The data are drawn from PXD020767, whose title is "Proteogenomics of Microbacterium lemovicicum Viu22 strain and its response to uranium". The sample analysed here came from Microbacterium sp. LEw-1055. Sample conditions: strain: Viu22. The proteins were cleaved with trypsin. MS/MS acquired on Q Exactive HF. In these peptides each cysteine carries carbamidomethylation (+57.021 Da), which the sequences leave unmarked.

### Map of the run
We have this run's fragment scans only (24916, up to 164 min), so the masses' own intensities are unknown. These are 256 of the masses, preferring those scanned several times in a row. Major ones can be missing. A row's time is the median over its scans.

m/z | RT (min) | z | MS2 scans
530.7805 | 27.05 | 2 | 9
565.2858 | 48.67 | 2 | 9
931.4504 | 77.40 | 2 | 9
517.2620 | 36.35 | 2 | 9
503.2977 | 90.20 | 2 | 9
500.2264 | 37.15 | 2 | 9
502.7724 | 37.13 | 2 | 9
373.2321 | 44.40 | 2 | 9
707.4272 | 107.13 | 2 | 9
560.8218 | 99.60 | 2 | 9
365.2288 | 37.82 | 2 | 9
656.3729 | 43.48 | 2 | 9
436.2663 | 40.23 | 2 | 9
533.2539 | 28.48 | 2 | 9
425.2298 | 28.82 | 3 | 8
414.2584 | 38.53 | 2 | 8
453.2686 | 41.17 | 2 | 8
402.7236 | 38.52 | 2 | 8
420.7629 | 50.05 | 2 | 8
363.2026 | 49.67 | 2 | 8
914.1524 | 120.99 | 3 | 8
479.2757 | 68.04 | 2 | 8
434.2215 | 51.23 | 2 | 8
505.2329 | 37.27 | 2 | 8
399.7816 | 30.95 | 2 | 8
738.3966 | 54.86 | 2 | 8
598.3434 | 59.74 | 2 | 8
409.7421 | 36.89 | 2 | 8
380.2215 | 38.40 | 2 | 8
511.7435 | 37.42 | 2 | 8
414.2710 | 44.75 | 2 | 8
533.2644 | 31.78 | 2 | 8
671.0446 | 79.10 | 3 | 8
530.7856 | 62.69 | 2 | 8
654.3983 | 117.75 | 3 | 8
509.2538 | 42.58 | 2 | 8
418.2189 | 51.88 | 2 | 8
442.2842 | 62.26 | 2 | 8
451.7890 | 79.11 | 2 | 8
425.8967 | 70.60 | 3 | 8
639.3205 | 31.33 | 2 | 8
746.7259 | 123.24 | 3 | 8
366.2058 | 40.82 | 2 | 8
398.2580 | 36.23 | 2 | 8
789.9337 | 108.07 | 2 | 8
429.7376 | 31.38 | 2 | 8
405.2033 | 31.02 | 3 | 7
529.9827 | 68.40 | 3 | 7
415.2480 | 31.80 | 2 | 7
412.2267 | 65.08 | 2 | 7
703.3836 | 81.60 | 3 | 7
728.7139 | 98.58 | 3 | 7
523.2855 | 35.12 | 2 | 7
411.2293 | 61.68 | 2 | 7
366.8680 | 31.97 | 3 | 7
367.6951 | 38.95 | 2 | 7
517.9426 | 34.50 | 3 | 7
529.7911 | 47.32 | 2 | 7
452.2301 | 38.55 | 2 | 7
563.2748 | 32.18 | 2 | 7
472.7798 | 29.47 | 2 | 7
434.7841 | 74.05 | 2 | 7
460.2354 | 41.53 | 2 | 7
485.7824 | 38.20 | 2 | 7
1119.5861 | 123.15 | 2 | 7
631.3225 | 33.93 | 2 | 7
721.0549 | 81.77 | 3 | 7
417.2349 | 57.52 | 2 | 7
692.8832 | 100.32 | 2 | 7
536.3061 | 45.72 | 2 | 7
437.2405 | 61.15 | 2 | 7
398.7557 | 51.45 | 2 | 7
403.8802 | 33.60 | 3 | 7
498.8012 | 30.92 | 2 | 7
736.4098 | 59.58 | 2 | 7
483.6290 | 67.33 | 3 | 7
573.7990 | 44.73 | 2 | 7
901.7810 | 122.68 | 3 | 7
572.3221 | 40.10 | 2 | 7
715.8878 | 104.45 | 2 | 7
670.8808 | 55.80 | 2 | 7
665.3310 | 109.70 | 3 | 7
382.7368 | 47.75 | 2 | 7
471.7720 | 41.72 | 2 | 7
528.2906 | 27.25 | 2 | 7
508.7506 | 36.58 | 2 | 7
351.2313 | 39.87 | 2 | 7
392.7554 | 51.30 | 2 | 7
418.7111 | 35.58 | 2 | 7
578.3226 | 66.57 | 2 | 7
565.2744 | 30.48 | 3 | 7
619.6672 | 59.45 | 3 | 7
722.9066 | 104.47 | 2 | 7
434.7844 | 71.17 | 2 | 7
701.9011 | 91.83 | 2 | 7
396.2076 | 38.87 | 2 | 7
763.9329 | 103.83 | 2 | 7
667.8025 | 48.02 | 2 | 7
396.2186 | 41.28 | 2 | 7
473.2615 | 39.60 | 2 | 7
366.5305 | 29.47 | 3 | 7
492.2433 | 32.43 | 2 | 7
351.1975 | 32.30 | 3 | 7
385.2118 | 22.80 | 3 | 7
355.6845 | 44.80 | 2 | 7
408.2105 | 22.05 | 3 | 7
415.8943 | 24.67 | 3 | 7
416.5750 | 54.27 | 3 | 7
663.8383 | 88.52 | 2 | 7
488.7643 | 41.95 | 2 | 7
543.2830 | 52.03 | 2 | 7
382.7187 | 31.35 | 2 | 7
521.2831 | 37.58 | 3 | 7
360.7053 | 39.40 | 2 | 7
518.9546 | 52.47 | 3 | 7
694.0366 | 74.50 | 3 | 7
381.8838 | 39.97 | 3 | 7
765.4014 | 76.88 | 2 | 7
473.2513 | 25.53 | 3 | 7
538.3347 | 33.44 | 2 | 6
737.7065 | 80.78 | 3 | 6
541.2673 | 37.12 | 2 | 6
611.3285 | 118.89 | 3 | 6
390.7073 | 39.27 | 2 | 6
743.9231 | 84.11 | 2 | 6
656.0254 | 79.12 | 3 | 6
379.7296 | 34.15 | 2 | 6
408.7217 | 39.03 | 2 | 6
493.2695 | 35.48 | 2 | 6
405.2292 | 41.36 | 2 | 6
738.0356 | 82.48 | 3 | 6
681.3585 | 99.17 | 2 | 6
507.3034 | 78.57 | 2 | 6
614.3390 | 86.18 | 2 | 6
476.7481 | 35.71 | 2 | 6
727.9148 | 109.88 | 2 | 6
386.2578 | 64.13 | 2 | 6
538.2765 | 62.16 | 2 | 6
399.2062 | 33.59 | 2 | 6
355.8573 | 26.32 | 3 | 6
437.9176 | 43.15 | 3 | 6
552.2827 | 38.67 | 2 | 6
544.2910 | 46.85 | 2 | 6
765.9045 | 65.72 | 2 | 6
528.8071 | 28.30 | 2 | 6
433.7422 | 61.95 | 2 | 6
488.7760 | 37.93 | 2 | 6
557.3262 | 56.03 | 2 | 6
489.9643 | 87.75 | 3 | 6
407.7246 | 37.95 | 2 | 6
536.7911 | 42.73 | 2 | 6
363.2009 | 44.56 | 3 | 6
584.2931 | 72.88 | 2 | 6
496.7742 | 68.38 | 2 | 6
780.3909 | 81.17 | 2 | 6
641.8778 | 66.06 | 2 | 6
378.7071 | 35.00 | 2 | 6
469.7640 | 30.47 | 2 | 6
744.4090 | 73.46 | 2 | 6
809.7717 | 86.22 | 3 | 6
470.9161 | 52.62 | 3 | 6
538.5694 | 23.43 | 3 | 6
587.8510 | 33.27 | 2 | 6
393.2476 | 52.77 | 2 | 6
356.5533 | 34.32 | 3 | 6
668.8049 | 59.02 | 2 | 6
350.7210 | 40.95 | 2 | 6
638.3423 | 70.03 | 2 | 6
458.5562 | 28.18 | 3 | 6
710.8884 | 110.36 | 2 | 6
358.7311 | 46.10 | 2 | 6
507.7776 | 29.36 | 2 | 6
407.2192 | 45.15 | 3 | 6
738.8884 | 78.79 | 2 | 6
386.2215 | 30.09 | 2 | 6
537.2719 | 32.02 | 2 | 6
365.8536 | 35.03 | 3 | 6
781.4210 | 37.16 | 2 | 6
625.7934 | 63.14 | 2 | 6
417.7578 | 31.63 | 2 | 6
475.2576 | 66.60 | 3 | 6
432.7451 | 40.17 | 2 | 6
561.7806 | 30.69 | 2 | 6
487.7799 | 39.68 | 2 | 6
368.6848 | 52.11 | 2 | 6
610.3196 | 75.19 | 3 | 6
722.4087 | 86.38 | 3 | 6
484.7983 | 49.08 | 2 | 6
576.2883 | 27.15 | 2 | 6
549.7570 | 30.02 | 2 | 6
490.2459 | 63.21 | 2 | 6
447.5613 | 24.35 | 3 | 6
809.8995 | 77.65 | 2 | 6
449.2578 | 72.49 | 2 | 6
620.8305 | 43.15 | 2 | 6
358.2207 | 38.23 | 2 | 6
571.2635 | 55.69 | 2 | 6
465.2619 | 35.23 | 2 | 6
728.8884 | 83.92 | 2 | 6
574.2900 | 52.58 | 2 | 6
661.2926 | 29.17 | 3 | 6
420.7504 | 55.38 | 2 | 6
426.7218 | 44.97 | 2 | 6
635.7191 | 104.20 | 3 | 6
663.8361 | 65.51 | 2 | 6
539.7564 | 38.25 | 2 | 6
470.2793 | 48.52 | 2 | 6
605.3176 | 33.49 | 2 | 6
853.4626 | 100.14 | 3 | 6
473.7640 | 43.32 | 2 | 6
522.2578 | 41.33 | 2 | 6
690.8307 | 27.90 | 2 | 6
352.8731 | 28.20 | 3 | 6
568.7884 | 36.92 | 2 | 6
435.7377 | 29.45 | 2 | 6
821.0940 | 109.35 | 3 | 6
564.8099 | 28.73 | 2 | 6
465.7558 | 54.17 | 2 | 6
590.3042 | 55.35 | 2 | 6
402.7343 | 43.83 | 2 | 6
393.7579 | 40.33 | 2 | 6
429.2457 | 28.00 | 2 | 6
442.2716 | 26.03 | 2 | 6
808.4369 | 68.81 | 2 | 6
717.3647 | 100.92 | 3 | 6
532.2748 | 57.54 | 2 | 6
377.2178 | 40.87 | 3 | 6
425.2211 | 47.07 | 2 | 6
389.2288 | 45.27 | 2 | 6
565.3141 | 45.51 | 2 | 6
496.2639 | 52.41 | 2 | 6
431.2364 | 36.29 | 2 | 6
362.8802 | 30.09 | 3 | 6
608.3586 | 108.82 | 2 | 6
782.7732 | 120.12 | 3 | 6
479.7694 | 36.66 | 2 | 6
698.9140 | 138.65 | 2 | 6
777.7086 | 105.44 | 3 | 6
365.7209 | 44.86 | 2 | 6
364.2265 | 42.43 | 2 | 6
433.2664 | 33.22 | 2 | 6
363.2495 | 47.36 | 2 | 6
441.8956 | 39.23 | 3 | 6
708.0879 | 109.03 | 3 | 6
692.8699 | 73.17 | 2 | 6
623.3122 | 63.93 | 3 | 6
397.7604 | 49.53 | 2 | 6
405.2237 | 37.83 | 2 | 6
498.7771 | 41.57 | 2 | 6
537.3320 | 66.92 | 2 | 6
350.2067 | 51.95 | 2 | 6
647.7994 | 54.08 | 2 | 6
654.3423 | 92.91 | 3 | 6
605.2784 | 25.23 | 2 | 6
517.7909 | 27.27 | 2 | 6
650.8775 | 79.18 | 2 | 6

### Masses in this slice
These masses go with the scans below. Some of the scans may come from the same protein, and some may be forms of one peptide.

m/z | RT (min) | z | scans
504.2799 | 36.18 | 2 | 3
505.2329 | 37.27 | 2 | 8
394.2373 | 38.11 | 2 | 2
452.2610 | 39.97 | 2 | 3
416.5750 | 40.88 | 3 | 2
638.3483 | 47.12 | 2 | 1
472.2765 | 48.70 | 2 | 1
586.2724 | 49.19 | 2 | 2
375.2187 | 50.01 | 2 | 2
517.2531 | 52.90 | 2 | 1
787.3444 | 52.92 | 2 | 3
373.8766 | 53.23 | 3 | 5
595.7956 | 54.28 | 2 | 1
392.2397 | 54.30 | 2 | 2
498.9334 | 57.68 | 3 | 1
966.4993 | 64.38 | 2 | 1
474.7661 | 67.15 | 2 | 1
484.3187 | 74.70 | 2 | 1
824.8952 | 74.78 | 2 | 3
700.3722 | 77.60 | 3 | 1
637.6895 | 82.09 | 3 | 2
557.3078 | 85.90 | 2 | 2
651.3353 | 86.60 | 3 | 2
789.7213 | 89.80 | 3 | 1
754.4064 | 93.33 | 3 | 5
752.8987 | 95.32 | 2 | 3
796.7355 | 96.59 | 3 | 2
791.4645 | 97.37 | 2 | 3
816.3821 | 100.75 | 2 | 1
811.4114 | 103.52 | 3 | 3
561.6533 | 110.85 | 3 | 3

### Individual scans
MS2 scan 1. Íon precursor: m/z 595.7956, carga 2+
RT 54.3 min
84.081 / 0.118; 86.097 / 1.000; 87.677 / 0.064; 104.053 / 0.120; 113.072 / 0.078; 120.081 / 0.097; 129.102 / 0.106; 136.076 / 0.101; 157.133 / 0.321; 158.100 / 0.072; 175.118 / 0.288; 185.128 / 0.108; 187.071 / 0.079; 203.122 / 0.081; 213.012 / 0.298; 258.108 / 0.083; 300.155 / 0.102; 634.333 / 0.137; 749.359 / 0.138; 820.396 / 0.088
Peak labels:
y1 175.118
y6 634.333
y7 749.359
y8 820.396
b2 185.128
b3 300.155
a2 157.133
internal AD 187.071
internal ADA 258.108
immonium L/I 86.097
immonium M 104.053
Possible sequences:
- LADAADAVSMAR	90%
- LADAADAVAM[+15.9949]AR	10%
The fragments do not clearly separate these candidates.

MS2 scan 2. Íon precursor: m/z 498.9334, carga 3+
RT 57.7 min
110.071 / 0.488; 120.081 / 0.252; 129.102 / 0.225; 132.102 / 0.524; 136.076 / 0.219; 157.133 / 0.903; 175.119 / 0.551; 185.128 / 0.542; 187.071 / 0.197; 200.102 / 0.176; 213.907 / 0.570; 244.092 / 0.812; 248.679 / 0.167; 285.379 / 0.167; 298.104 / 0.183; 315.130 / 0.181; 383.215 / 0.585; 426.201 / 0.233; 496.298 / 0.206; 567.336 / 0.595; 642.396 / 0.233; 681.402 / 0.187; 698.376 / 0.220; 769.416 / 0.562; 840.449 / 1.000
Peak labels:
y1 175.119
y3 383.215
y4 496.298
y5 567.336
y6 698.376
y7 769.416
y8 840.449
b2 185.128
a2 157.133
internal DA 187.071
internal AQ 200.102
internal QD 244.092
internal AQD 315.130
immonium H 110.071
Possible sequences:
- IAQDAGVAAMALHAR	99%

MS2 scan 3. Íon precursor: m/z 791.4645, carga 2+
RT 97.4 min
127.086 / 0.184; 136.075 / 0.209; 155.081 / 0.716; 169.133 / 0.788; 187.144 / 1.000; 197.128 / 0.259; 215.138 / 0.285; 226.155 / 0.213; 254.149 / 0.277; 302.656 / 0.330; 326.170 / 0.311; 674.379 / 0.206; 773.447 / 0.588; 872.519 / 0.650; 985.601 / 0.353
Peak labels:
y7 674.379
y8 773.447
y9 872.519
y10 985.601
b2 215.138
b2-H2O 197.128
b3-H2O 254.149
a2 187.144
internal GP-CO 127.086
internal GP 155.081
internal PVE 326.170
Possible sequences:
- TLGPVEIVVANAGITK	90%

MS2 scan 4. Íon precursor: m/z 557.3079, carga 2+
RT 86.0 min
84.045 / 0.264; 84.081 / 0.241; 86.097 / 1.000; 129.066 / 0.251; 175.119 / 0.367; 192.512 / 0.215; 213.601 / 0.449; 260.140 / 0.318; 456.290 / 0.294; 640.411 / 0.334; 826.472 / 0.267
Peak labels:
y1 175.119
y4 456.290
y6 640.411
y8 826.472
a2 260.140
immonium L/I 86.097
Possible sequences:
- TWADLAPLAR	90%

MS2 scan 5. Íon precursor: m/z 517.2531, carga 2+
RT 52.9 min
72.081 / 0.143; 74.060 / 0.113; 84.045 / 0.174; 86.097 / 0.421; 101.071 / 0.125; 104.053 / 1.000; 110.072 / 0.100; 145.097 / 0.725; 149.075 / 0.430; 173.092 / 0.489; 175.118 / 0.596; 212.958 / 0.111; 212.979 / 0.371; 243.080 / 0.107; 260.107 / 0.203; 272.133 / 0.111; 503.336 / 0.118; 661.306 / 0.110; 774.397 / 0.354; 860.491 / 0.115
Peak labels:
y1 175.118
y5 661.306
y6 774.397
b2 260.107
y2-H2O 272.133
b2-NH3 243.080
immonium E-H2O 84.045
immonium L/I 86.097
immonium Q 101.071
immonium M 104.053
Possible sequences:
- MQIEELDR	90%

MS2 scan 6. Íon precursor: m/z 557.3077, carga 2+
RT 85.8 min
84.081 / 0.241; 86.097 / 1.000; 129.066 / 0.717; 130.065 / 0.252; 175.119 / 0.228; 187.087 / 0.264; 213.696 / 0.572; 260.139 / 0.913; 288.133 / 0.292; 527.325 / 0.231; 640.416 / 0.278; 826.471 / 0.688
Same precursor as scan 4 and at about the same time. Recurring here: that scan's y1, y6 and y8.
Peak labels:
y1 175.119
y5 527.325
y6 640.416
y8 826.471
b2 288.133
a2 260.139
immonium L/I 86.097
Possible sequences:
- TWADLAPLAR	90%

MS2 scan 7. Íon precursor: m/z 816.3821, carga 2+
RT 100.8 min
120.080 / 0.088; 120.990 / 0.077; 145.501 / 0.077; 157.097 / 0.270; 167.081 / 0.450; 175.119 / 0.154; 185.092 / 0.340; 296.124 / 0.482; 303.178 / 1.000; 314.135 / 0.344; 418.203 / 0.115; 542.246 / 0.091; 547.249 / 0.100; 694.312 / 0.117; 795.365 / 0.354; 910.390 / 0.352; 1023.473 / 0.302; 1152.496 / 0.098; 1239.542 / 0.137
Peak labels:
y1 175.119
y2 303.178
y3 418.203
y4 547.249
y5 694.312
y6 795.365
y7 910.390
y8 1023.473
y9 1152.496
y10 1239.542
internal PS-CO 157.097
internal PS-H2O 167.081
internal PS 185.092
internal PSE-H2O 296.124
internal PSE 314.135
internal PSELD 542.246
immonium F 120.080
Possible sequences:
- [-17.0265]-QLAPSELDTFEDQR	99%
Source protein: Large ribosomal subunit protein uL29 (rpmC, A0A147EWG0, Microbacterium testaceum)

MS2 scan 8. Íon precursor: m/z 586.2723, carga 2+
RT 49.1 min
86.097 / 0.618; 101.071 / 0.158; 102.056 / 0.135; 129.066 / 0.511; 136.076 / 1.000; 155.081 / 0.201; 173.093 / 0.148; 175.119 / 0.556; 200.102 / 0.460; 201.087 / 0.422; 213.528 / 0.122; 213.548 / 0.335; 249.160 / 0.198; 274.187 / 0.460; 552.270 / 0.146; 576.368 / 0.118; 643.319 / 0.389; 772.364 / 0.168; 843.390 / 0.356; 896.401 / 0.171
Peak labels:
y1 175.119
y5 643.319
y6 772.364
y7 843.390
b2 129.066
b3 200.102
a2 101.071
internal AE-CO 173.093
internal AE 201.087
immonium E 102.056
immonium Y 136.076
Possible sequences:
- GAAEAEYASFR	99%

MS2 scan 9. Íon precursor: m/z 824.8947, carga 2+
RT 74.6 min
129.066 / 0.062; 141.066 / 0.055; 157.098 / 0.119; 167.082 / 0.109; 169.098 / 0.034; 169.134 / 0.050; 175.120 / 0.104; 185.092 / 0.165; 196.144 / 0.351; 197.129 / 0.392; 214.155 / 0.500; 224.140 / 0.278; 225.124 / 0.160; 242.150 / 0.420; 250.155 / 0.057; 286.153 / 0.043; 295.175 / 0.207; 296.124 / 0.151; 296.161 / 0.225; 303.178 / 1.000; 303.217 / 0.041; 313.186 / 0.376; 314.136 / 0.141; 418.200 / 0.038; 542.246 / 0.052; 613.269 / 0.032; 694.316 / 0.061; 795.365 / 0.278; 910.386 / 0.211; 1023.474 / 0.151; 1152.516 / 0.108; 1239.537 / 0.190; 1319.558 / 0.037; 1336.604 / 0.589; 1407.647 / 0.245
Relative to scan 7, the neutral mass is about 17.03 Da heavier. Recurring here: that scan's y2, y3, y5, y6, y7, y8, y9 and y10.
Peak labels:
y1 175.120
y2 303.178
y3 418.200
y5 694.316
y6 795.365
y7 910.386
y8 1023.474
y9 1152.516
y10 1239.537
y11 1336.604
y12 1407.647
b2 242.150
b3 313.186
y2-NH3 286.153
y11-NH3 1319.558
b2-H2O 224.140
b2-NH3 225.124
b3-H2O 295.175
b3-NH3 296.161
a2 214.155
internal PS-CO 157.098
internal PS-H2O 167.082
internal AP 169.098
internal PS 185.092
internal PSE-H2O 296.124
internal PSE 314.136
internal PSELD 542.246
Possible sequences:
- QLAPSELDTFEDQR	99%
Source protein: Large ribosomal subunit protein uL29 (rpmC, A0A147EWG0, Microbacterium testaceum)

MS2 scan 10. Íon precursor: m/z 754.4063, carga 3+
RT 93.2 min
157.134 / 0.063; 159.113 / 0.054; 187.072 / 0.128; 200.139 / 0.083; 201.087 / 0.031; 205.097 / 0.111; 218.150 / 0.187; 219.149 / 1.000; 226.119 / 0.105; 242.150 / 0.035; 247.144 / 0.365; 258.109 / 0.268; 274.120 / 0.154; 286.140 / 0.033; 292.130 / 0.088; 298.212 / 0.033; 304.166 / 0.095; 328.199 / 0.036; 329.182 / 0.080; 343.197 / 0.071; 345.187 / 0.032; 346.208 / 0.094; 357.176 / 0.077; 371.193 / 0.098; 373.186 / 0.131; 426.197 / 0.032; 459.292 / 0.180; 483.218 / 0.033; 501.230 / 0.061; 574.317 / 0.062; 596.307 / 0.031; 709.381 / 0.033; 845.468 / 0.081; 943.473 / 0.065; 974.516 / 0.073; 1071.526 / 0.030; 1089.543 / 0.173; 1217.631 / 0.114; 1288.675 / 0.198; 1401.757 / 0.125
Peak labels:
y2 218.150
y3 346.208
y4 459.292
y5 574.317
y8 845.468
y9 974.516
y10 1089.543
y11 1217.631
y12 1288.675
y13 1401.757
b2 247.144
b3 304.166
y2-H2O 200.139
y3-H2O 328.199
y3-NH3 329.182
y10-H2O 1071.526
b4-H2O 373.186
a2 219.149
internal GE 187.072
internal EA 201.087
internal FG 205.097
internal LQ 242.150
internal GEA 258.109
internal FGS-H2O 274.120
internal VGE 286.140
internal FGS 292.130
internal AIL 298.212
internal DLQ 357.176
internal GEAI 371.193
Possible sequences:
- VFGSVGEAILAKDEGTLDLQAK	99%

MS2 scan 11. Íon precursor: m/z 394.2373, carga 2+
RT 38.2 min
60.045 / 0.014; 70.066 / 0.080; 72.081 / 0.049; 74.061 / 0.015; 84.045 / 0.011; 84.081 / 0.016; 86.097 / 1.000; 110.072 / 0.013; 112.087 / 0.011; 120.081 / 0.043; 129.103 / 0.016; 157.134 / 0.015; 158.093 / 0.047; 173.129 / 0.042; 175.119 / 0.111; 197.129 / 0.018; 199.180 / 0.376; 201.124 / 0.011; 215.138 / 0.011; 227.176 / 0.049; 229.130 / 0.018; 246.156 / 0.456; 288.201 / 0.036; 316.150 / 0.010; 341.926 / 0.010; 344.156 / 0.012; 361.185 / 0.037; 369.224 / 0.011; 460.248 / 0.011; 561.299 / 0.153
Peak labels:
y1 175.119
y2 246.156
y3 361.185
y4 460.248
y5 561.299
b2 227.176
y1-NH3 158.093
y2-NH3 229.130
y3-NH3 344.156
a2 199.180
internal TV-CO 173.129
internal IT-H2O 197.129
internal TV 201.124
internal IT 215.138
internal TVD 316.150
immonium V 72.081
immonium T 74.061
immonium L/I 86.097
immonium R-NH3 112.087
Possible sequences:
- LITVDAR	99%
Source protein: GMP synthase [glutamine-hydrolyzing] (guaA, A0A2T7WHU6, Microbacterium testaceum)

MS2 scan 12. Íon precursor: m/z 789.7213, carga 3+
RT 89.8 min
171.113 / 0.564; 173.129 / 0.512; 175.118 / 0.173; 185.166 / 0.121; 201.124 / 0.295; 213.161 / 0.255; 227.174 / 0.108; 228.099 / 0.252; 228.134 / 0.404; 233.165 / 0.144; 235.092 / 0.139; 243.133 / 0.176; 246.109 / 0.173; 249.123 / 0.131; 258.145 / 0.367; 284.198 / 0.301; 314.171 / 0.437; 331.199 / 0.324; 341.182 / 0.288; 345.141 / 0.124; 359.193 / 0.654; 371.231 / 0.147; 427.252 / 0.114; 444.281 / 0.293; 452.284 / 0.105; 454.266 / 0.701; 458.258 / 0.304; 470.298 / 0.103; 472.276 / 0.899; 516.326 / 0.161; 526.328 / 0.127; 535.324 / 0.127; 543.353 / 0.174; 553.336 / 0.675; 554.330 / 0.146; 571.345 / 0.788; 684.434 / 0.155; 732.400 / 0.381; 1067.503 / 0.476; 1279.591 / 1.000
Peak labels:
y1 175.118
y4 516.326
y6 732.400
y9 1067.503
y11 1279.591
b2 171.113
b3 228.134
internal IEA 314.171
internal GADT 345.141
internal IEAL 427.252
Possible sequences:
- AVGADTFIEALPDGYDTDVNKR	90%

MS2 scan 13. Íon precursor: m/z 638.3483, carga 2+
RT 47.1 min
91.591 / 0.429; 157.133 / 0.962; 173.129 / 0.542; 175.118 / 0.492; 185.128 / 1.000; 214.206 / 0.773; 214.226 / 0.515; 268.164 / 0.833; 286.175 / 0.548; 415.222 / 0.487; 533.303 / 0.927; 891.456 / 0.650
Peak labels:
y1 175.118
y5 533.303
y9 891.456
b2 185.128
b3 286.175
b3-H2O 268.164
a2 157.133
Possible sequences:
- ALTVTAADGTVTR	90%

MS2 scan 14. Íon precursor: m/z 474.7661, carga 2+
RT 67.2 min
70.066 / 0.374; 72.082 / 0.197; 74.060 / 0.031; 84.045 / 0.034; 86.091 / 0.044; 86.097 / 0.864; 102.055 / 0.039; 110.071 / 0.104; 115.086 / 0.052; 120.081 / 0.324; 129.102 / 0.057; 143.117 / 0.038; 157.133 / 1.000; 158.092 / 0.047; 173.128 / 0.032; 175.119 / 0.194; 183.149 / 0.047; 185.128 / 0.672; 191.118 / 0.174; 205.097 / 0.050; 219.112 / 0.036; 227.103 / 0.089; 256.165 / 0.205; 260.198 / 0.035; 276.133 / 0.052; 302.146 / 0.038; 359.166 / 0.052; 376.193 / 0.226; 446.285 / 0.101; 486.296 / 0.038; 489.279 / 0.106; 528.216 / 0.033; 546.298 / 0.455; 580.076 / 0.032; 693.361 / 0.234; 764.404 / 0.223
Peak labels:
y1 175.119
y4 376.193
y5 489.279
y6 546.298
y7 693.361
y8 764.404
b2 185.128
b3 256.165
y1-NH3 158.092
y3-NH3 302.146
y4-NH3 359.166
a2 157.133
internal AF-CO 191.118
internal FG 205.097
internal AF 219.112
internal AFG 276.133
immonium L/I 86.097
immonium F 120.081
Possible sequences:
- ALAFGLGGSR	99%

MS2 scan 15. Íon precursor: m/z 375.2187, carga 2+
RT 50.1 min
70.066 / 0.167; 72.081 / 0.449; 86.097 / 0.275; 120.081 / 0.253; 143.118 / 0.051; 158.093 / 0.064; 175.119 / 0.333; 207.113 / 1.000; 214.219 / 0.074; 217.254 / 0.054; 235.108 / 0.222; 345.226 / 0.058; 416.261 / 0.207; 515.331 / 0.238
Peak labels:
y1 175.119
y3 345.226
y4 416.261
y5 515.331
b2 235.108
y1-NH3 158.093
a2 207.113
immonium V 72.081
immonium L/I 86.097
immonium F 120.081
Possible sequences:
- SFVAGLR	98%

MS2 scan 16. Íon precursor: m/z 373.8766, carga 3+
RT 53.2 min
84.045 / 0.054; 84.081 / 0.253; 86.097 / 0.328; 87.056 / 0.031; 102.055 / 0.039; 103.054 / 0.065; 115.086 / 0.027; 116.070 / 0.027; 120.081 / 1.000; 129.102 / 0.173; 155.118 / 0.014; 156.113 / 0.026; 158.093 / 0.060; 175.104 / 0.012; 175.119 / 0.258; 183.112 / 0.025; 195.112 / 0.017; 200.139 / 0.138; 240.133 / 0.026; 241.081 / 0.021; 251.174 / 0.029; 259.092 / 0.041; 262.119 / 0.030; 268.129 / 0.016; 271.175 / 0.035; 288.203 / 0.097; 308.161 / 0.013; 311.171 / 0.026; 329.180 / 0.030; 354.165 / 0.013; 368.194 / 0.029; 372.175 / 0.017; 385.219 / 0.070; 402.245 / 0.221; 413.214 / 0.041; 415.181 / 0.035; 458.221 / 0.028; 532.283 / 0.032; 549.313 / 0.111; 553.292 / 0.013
Peak labels:
y1 175.119
y2 288.203
y3 402.245
y4 549.313
b2 200.139
b3 329.180
b4 458.221
y1-NH3 158.093
y2-NH3 271.175
y3-NH3 385.219
y4-NH3 532.283
b2-NH3 183.112
b3-H2O 311.171
b5-H2O 553.292
precursor-NH3^3 368.194
internal EE-H2O 241.081
internal EE 259.092
internal FN 262.119
internal EEL-H2O 354.165
internal EEL 372.175
immonium E-H2O 84.045
immonium K-NH3 84.081
immonium L/I 86.097
immonium N 87.056
immonium E 102.055
immonium F 120.081
Possible sequences:
- AKEELFNLR	99%
Source protein: Large ribosomal subunit protein uL29 (rpmC, A0A147EWG0, Microbacterium testaceum)

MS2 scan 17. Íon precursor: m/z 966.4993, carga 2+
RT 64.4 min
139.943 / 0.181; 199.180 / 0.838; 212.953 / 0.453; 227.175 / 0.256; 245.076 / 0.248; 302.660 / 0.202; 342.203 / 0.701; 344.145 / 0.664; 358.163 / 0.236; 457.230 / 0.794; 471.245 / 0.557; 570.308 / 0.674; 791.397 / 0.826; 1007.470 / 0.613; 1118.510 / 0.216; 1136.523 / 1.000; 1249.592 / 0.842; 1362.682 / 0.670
Peak labels:
y7 791.397
y9 1007.470
y10 1136.523
y11 1249.592
y12 1362.682
b2 227.175
b3 342.203
b4 471.245
b5 570.308
y10-H2O 1118.510
a2 199.180
internal DE 245.076
internal DEV 344.145
internal IDE 358.163
internal IDEV 457.230
Possible sequences:
- IIDEVLIETDGTENKSR	99%

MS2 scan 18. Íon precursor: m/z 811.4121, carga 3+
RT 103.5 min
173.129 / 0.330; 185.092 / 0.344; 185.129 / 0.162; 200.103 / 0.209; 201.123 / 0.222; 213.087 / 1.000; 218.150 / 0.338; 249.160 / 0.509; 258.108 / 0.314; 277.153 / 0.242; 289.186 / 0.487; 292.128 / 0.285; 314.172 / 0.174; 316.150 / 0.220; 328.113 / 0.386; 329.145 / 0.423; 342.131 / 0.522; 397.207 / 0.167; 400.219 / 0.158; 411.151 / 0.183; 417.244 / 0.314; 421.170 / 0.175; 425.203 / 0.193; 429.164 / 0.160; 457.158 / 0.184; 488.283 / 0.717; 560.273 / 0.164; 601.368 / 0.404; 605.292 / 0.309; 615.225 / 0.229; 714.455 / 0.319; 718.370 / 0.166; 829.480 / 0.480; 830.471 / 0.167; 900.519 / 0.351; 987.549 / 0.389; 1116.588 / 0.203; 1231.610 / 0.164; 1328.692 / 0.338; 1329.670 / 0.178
Peak labels:
y2 218.150
y3 289.186
y4 417.244
y5 488.283
y6 601.368
y7 714.455
y8 829.480
y9 900.519
y10 987.549
y11 1116.588
y12 1231.610
y13 1328.692
b2 277.153
b5 605.292
b6 718.370
y2-NH3 201.123
y4-NH3 400.219
a2 249.160
internal DP-CO 185.092
internal AL 185.129
internal AQ 200.103
internal DP 213.087
internal QE 258.108
internal YQ 292.128
internal EAL 314.172
internal TVD 316.150
internal DPD 328.113
internal QEA 329.145
internal PDE 342.131
internal YQE 421.170
internal PDES 429.164
internal DPDE 457.158
internal PDESAD 615.225
Possible sequences:
- LYQEALATVDPDESADLLAQAAK	99%

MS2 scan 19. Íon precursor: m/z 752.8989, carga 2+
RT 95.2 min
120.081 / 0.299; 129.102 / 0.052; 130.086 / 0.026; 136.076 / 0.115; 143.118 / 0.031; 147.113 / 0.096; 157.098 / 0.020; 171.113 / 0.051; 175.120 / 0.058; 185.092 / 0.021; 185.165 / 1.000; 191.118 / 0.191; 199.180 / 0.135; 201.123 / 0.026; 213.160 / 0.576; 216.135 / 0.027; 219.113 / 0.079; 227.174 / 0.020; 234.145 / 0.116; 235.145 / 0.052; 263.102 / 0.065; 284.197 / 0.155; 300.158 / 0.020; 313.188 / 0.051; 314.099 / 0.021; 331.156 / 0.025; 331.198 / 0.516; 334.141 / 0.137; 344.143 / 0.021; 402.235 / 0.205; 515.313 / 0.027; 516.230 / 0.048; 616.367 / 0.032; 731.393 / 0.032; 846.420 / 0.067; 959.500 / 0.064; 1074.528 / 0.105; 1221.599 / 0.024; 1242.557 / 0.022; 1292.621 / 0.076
Peak labels:
y1 147.113
y2 234.145
y3 331.198
y4 402.235
y5 515.313
y6 616.367
y7 731.393
y8 846.420
y9 959.500
y10 1074.528
y11 1221.599
b2 213.160
b3 284.197
y1-H2O 129.102
y1-NH3 130.086
y2-H2O 216.135
y3-H2O 313.188
a2 185.165
internal VA-CO 143.118
internal PS-CO 157.098
internal VA 171.113
internal PS 185.092
internal AF-CO 191.118
internal AF 219.113
internal FD 263.102
internal AFD 334.141
internal DLD 344.143
immonium F 120.081
Possible sequences:
- LVAFDLDDTLAPSK	99%
Source protein: HAD-IIB family hydrolase (NMQ05_13930, A0ACD4B4F2, Microbacterium maritypicum)

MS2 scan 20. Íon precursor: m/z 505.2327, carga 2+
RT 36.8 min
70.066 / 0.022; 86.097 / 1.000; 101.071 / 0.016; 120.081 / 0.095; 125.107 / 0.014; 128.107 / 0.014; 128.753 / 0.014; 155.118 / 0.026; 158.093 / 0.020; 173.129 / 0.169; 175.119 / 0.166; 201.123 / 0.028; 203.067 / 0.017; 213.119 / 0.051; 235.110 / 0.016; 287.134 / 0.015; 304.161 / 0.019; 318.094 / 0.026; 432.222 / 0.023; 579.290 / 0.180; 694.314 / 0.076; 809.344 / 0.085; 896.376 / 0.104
Peak labels:
y1 175.119
y2 304.161
y3 432.222
y4 579.290
y5 694.314
y6 809.344
y7 896.376
b2 201.123
y1-NH3 158.093
y2-NH3 287.134
a2 173.129
internal SD 203.067
internal SDD 318.094
immonium L/I 86.097
immonium Q 101.071
immonium F 120.081
Possible sequences:
- LSDDFQER	99%

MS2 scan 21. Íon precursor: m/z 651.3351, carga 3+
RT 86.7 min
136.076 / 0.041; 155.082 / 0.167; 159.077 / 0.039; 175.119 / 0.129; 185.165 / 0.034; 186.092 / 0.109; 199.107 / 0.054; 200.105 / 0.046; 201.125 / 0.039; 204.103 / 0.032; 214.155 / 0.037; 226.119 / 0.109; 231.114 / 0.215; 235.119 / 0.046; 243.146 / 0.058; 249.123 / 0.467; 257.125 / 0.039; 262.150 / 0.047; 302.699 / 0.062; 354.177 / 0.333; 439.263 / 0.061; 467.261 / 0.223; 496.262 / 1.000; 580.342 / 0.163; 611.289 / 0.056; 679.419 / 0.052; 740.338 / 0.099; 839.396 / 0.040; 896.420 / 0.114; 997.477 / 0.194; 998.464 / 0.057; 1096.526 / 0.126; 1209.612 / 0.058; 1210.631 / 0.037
Peak labels:
y1 175.119
y2 262.150
y3^2 200.105
y4 496.262
y5 611.289
y6 740.338
y7 839.396
y8 896.420
y9 997.477
y10 1096.526
y11 1209.612
a2 249.123
internal PG 155.082
internal TG 159.077
internal VT 201.125
internal PGA 226.119
internal PH 235.119
internal GAQ 257.125
internal PGAQ 354.177
internal PGAQI 467.261
internal PGAQIL 580.342
Possible sequences:
- EFPGAQILVTGVEDPHSR	99%

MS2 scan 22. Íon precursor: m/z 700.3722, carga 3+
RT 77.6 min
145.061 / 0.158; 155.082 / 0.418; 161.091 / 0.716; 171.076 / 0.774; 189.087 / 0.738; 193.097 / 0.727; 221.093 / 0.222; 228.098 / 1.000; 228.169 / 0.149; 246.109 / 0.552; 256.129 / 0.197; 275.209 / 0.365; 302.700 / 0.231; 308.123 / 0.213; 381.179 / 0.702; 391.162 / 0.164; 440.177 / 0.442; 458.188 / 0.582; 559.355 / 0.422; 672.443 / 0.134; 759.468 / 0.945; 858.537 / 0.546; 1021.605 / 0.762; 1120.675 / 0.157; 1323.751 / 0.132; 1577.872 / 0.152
Peak labels:
y2 275.209
y5 559.355
y6 672.443
y7 759.468
y8 858.537
y9 1021.605
y10 1120.675
y15 1577.872
b2 189.087
b3 246.109
b2-H2O 171.076
b3-H2O 228.098
b4-H2O 391.162
a2 161.091
internal SG 145.061
internal PG 155.082
internal GY-CO 193.097
internal GY 221.093
internal VK 228.169
internal PGT 256.129
internal SGY 308.123
internal PGTSD 458.188
Possible sequences:
- TSGYLPGTSDVYVSLGQVKK	99%

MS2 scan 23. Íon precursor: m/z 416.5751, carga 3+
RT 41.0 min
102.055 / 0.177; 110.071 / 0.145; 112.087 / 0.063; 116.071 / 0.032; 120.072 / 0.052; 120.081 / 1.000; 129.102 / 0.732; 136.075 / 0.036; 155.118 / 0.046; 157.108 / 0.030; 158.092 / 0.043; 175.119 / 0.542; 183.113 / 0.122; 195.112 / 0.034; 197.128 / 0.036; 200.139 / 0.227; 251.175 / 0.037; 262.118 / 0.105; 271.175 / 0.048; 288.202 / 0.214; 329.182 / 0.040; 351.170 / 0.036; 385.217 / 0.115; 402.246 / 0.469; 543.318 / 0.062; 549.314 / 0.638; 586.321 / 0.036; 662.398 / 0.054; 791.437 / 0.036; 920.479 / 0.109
Relative to scan 16, the neutral mass is about 128.10 Da heavier. Shared peaks include that scan's y1, y2, y3 and y4. Shifted by that mass: scan 16's b4 to 586.321 (b5 here).
Peak labels:
y1 175.119
y2 288.202
y3 402.246
y4 549.314
y5 662.398
y6 791.437
y7 920.479
b2 200.139
b5 586.321
y1-H2O 157.108
y1-NH3 158.092
y2-NH3 271.175
y3-NH3 385.217
b2-NH3 183.113
internal FN 262.118
internal AKE 329.182
immonium E 102.055
immonium R-NH3 112.087
immonium F 120.081
Possible sequences:
- KAKEELFNLR	99%
Source protein: Large ribosomal subunit protein uL29 (rpmC, A0A147EWG0, Microbacterium testaceum)

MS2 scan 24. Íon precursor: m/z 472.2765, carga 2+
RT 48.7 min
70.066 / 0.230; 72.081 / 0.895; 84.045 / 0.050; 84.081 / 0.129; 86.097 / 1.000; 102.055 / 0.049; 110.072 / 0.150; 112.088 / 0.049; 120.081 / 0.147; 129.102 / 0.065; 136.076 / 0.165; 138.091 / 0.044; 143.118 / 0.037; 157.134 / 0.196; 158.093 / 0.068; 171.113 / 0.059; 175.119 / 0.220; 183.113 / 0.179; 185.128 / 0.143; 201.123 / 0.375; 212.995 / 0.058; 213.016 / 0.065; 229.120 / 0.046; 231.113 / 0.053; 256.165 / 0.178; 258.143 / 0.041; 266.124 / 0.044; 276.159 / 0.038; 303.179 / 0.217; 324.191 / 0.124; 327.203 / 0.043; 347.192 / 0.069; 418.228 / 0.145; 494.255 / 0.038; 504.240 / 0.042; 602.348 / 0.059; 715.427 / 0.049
Peak labels:
y2 276.159
y3 347.192
y4 418.228
y6 602.348
y7 715.427
b2 229.120
y1-H2O 129.102
y2-H2O 258.143
b3-H2O 324.191
a1 102.055
a2 201.123
internal IA-CO 157.134
internal IA 185.128
internal ALA 256.165
internal ALAA 327.203
immonium V 72.081
immonium E-H2O 84.045
immonium K-NH3 84.081
immonium L/I 86.097
Possible sequences:
- EVIALAAEK	99%

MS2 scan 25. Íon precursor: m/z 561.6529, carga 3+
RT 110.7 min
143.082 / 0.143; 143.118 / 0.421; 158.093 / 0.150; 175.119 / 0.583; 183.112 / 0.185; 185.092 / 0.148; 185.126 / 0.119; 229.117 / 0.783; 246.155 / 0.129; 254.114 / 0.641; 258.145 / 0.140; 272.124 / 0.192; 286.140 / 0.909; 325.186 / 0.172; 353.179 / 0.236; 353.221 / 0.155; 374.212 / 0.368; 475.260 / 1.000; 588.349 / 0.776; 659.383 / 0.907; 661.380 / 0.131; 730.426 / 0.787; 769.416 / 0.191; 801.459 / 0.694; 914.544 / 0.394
Peak labels:
y1 175.119
y2 246.155
y3 374.212
y4 475.260
y5 588.349
y6 659.383
y7 730.426
y8 801.459
y9 914.544
b2 229.117
b3 286.140
b8 769.416
y1-NH3 158.093
a3 258.145
internal AA 143.082
internal PS 185.092
internal PSS-H2O 254.114
internal PSS 272.124
Possible sequences:
- LDGIPSSVLAAALTQAR	99%

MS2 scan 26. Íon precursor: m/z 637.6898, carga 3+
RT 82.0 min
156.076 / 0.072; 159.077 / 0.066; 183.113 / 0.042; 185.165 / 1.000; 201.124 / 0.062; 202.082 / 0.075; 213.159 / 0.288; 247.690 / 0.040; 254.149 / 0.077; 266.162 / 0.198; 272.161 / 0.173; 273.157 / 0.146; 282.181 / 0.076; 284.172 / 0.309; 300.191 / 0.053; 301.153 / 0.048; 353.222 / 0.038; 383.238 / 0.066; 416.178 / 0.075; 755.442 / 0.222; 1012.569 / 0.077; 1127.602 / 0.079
Peak labels:
y2 284.172
y3 383.238
y7 755.442
y10 1012.569
y11 1127.602
b2 213.159
b3 300.191
y2-H2O 266.162
b3-H2O 282.181
b4-H2O 353.222
a2 185.165
internal SA 159.077
internal IS-H2O 183.113
internal IS 201.124
internal SGG 202.082
internal ISA-H2O 254.149
internal ISA 272.161
internal SGGV 301.153
Possible sequences:
- VISALSGGVDSAVSTALVHK	90%
Source protein: a variant or close relative of GMP synthase [glutamine-hydrolyzing] (guaA, A0A2T7WHU6, Microbacterium testaceum)

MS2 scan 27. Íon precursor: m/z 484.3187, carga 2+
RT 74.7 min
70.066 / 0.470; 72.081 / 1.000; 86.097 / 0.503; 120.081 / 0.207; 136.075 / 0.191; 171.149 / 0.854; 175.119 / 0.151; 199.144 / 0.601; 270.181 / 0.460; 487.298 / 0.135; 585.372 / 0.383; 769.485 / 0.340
Peak labels:
y1 175.119
y5 585.372
y7 769.485
b2 199.144
b3 270.181
a2 171.149
immonium P 70.066
immonium V 72.081
immonium L/I 86.097
Possible sequences:
- VVALPLVTR	99%

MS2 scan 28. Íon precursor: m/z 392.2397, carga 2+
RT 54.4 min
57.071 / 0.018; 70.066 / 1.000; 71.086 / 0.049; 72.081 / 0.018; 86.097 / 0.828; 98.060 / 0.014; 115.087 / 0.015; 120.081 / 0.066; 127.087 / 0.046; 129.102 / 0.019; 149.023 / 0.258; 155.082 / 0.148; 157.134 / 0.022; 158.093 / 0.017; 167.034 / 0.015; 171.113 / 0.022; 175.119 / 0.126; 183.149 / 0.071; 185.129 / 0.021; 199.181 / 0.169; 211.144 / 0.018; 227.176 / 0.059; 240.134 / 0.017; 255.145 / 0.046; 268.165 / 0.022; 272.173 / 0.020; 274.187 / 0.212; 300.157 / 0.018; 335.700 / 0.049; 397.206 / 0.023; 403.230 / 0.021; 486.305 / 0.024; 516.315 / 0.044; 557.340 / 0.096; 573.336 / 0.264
Peak labels:
y1 175.119
y2 274.187
y3 403.230
y4 516.315
y5 573.336
y6^2 335.700
b2 211.144
b3 268.165
y1-NH3 158.093
a2 183.149
internal PG-CO 127.087
internal PG 155.082
internal GL 171.113
internal GLE 300.157
internal PGLE 397.206
immonium P 70.066
immonium V 72.081
immonium L/I 86.097
Possible sequences:
- LPGLEVR	99%
Source protein: HAD-IIB family hydrolase (NMQ05_13930, A0ACD4B4F2, Microbacterium maritypicum)

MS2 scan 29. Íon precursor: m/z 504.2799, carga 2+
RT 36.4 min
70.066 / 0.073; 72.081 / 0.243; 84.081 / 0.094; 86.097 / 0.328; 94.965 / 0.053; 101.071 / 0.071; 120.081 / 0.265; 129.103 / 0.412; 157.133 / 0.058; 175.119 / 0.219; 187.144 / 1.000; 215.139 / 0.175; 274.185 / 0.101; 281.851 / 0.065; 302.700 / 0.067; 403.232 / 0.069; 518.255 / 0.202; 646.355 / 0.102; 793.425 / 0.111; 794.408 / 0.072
Peak labels:
y1 175.119
y2 274.185
y3 403.232
y4 518.255
y5 646.355
y6 793.425
b2 215.139
a2 187.144
immonium V 72.081
immonium K-NH3 84.081
immonium L/I 86.097
immonium F 120.081
Possible sequences:
- TLFKDEVR	99%
Source protein: GMP synthase [glutamine-hydrolyzing] (guaA, A0A2T7WHU6, Microbacterium testaceum)

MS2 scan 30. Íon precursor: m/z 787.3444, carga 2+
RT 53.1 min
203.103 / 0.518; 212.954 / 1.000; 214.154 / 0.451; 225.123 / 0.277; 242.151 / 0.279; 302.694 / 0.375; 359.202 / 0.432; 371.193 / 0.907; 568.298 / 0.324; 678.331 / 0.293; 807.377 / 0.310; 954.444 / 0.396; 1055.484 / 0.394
Peak labels:
y3 359.202
y6 678.331
y7 807.377
y8 954.444
y9 1055.484
Possible sequences:
- QSTSDTFESMTPSR	90%

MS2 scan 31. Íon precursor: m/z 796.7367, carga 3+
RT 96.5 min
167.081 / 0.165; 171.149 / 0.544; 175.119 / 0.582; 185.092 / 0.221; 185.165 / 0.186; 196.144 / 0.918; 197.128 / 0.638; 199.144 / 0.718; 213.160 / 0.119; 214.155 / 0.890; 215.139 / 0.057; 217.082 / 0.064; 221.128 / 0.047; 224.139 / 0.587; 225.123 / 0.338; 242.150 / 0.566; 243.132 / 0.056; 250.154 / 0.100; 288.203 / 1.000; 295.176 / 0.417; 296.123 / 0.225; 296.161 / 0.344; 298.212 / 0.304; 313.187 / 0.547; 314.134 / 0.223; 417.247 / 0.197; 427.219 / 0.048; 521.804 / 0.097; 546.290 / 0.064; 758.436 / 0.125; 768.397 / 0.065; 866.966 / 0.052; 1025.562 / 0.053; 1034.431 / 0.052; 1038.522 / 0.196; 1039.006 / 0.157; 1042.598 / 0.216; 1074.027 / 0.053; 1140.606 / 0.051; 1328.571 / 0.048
Compared with scan 9, the neutral mass is about 739.41 Da heavier. Shared peaks include scan 9's b2, b3 and y1. Moved by the same mass: that scan's y2 to 1042.598 (y8 here).
Peak labels:
y1 175.119
y2 288.203
y3 417.247
y4 546.290
y6 758.436
y8 1042.598
y8^2 521.804
y17^2 1038.522
y18^2 1074.027
b2 242.150
b3 313.187
y8-NH3 1025.562
y9-NH3 1140.606
b2-H2O 224.139
b2-NH3 225.123
b3-H2O 295.176
b3-NH3 296.161
a2 214.155
internal PS-H2O 167.081
internal PS 185.092
internal LV-CO 185.165
internal LV 213.160
internal EL-CO 215.139
internal SE 217.082
internal EL 243.132
internal PSE-H2O 296.123
internal PSE 314.134
internal PSEL 427.219
Possible sequences:
- QLAPSELDTFEDQRLVEELR	90%
Source protein: Large ribosomal subunit protein uL29 (rpmC, A0A147EWG0, Microbacterium testaceum)

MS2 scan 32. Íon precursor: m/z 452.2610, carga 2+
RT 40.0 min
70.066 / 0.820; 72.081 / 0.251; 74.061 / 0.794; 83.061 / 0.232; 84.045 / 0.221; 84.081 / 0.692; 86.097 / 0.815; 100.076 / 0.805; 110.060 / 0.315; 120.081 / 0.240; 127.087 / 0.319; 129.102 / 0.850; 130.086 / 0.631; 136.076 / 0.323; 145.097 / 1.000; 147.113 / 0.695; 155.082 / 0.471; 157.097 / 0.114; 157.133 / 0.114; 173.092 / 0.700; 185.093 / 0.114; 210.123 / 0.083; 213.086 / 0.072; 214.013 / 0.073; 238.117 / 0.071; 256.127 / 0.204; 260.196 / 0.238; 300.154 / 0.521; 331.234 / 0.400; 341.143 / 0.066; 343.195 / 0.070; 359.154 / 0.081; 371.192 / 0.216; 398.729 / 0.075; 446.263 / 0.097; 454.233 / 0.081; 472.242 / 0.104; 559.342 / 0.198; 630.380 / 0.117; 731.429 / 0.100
Peak labels:
y1 147.113
y2 260.196
y3 331.234
y4 446.263
y5 559.342
y6 630.380
y7 731.429
b2 173.092
y1-H2O 129.102
y1-NH3 130.086
b2-H2O 155.082
b3-H2O 256.127
a2 145.097
internal AID 300.154
internal AIDA 371.192
immonium T 74.061
immonium K-NH3 84.081
immonium L/I 86.097
Possible sequences:
- ATTAIDAIK	99%

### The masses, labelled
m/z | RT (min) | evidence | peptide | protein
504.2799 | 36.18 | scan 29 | TLFKDEVR | guaA
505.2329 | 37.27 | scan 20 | LSDDFQER | -
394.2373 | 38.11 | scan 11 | LITVDAR | guaA
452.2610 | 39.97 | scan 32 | ATTAIDAIK | -
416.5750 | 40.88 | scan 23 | KAKEELFNLR | rpmC
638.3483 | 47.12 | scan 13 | ALTVTAADGTVTR | -
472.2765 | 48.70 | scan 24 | EVIALAAEK | -
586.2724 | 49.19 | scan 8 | GAAEAEYASFR | -
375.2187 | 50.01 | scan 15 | SFVAGLR | -
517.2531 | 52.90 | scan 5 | MQIEELDR | -
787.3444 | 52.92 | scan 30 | QSTSDTFESMTPSR | -
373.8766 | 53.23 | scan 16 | AKEELFNLR | rpmC
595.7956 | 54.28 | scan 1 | LADAADAVSMAR | -
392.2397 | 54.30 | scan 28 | LPGLEVR | HAD-IIB family hydrolase (A0ACD4B4F2)
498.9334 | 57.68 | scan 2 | IAQDAGVAAMALHAR | -
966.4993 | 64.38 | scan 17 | IIDEVLIETDGTENKSR | -
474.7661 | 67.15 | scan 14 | ALAFGLGGSR | -
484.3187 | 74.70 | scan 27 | VVALPLVTR | -
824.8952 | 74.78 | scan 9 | QLAPSELDTFEDQR | rpmC
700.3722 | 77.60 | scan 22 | TSGYLPGTSDVYVSLGQVKK | -
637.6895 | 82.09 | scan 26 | VISALSGGVDSAVSTALVHK | a variant or close relative of guaA
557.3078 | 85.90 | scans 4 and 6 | TWADLAPLAR | -
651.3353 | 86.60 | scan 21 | EFPGAQILVTGVEDPHSR | -
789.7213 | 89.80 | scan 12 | AVGADTFIEALPDGYDTDVNKR | -
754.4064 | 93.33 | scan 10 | VFGSVGEAILAKDEGTLDLQAK | -
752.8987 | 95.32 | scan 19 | LVAFDLDDTLAPSK | HAD-IIB family hydrolase (A0ACD4B4F2)
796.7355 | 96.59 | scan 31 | QLAPSELDTFEDQRLVEELR | rpmC
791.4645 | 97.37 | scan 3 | TLGPVEIVVANAGITK | -
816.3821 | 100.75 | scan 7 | [-17.0265]-QLAPSELDTFEDQR | rpmC
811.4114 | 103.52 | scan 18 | LYQEALATVDPDESADLLAQAAK | -
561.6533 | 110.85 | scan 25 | LDGIPSSVLAAALTQAR | -

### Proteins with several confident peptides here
- Scans 7, 9, 16, 23 and 31: 4 peptides of Large ribosomal subunit protein uL29 (rpmC, A0A147EWG0, Microbacterium testaceum). These scans cover residues 7-36 of its 104 residues.
- Scans 11, 26 and 29: 3 peptides of GMP synthase [glutamine-hydrolyzing] (guaA, A0A2T7WHU6, Microbacterium testaceum) or of its close relatives.
- Scans 19 and 28: 2 peptides of HAD-IIB family hydrolase (NMQ05_13930, A0ACD4B4F2, Microbacterium maritypicum). These scans cover residues 6-19 and 168-174 of its 251 residues.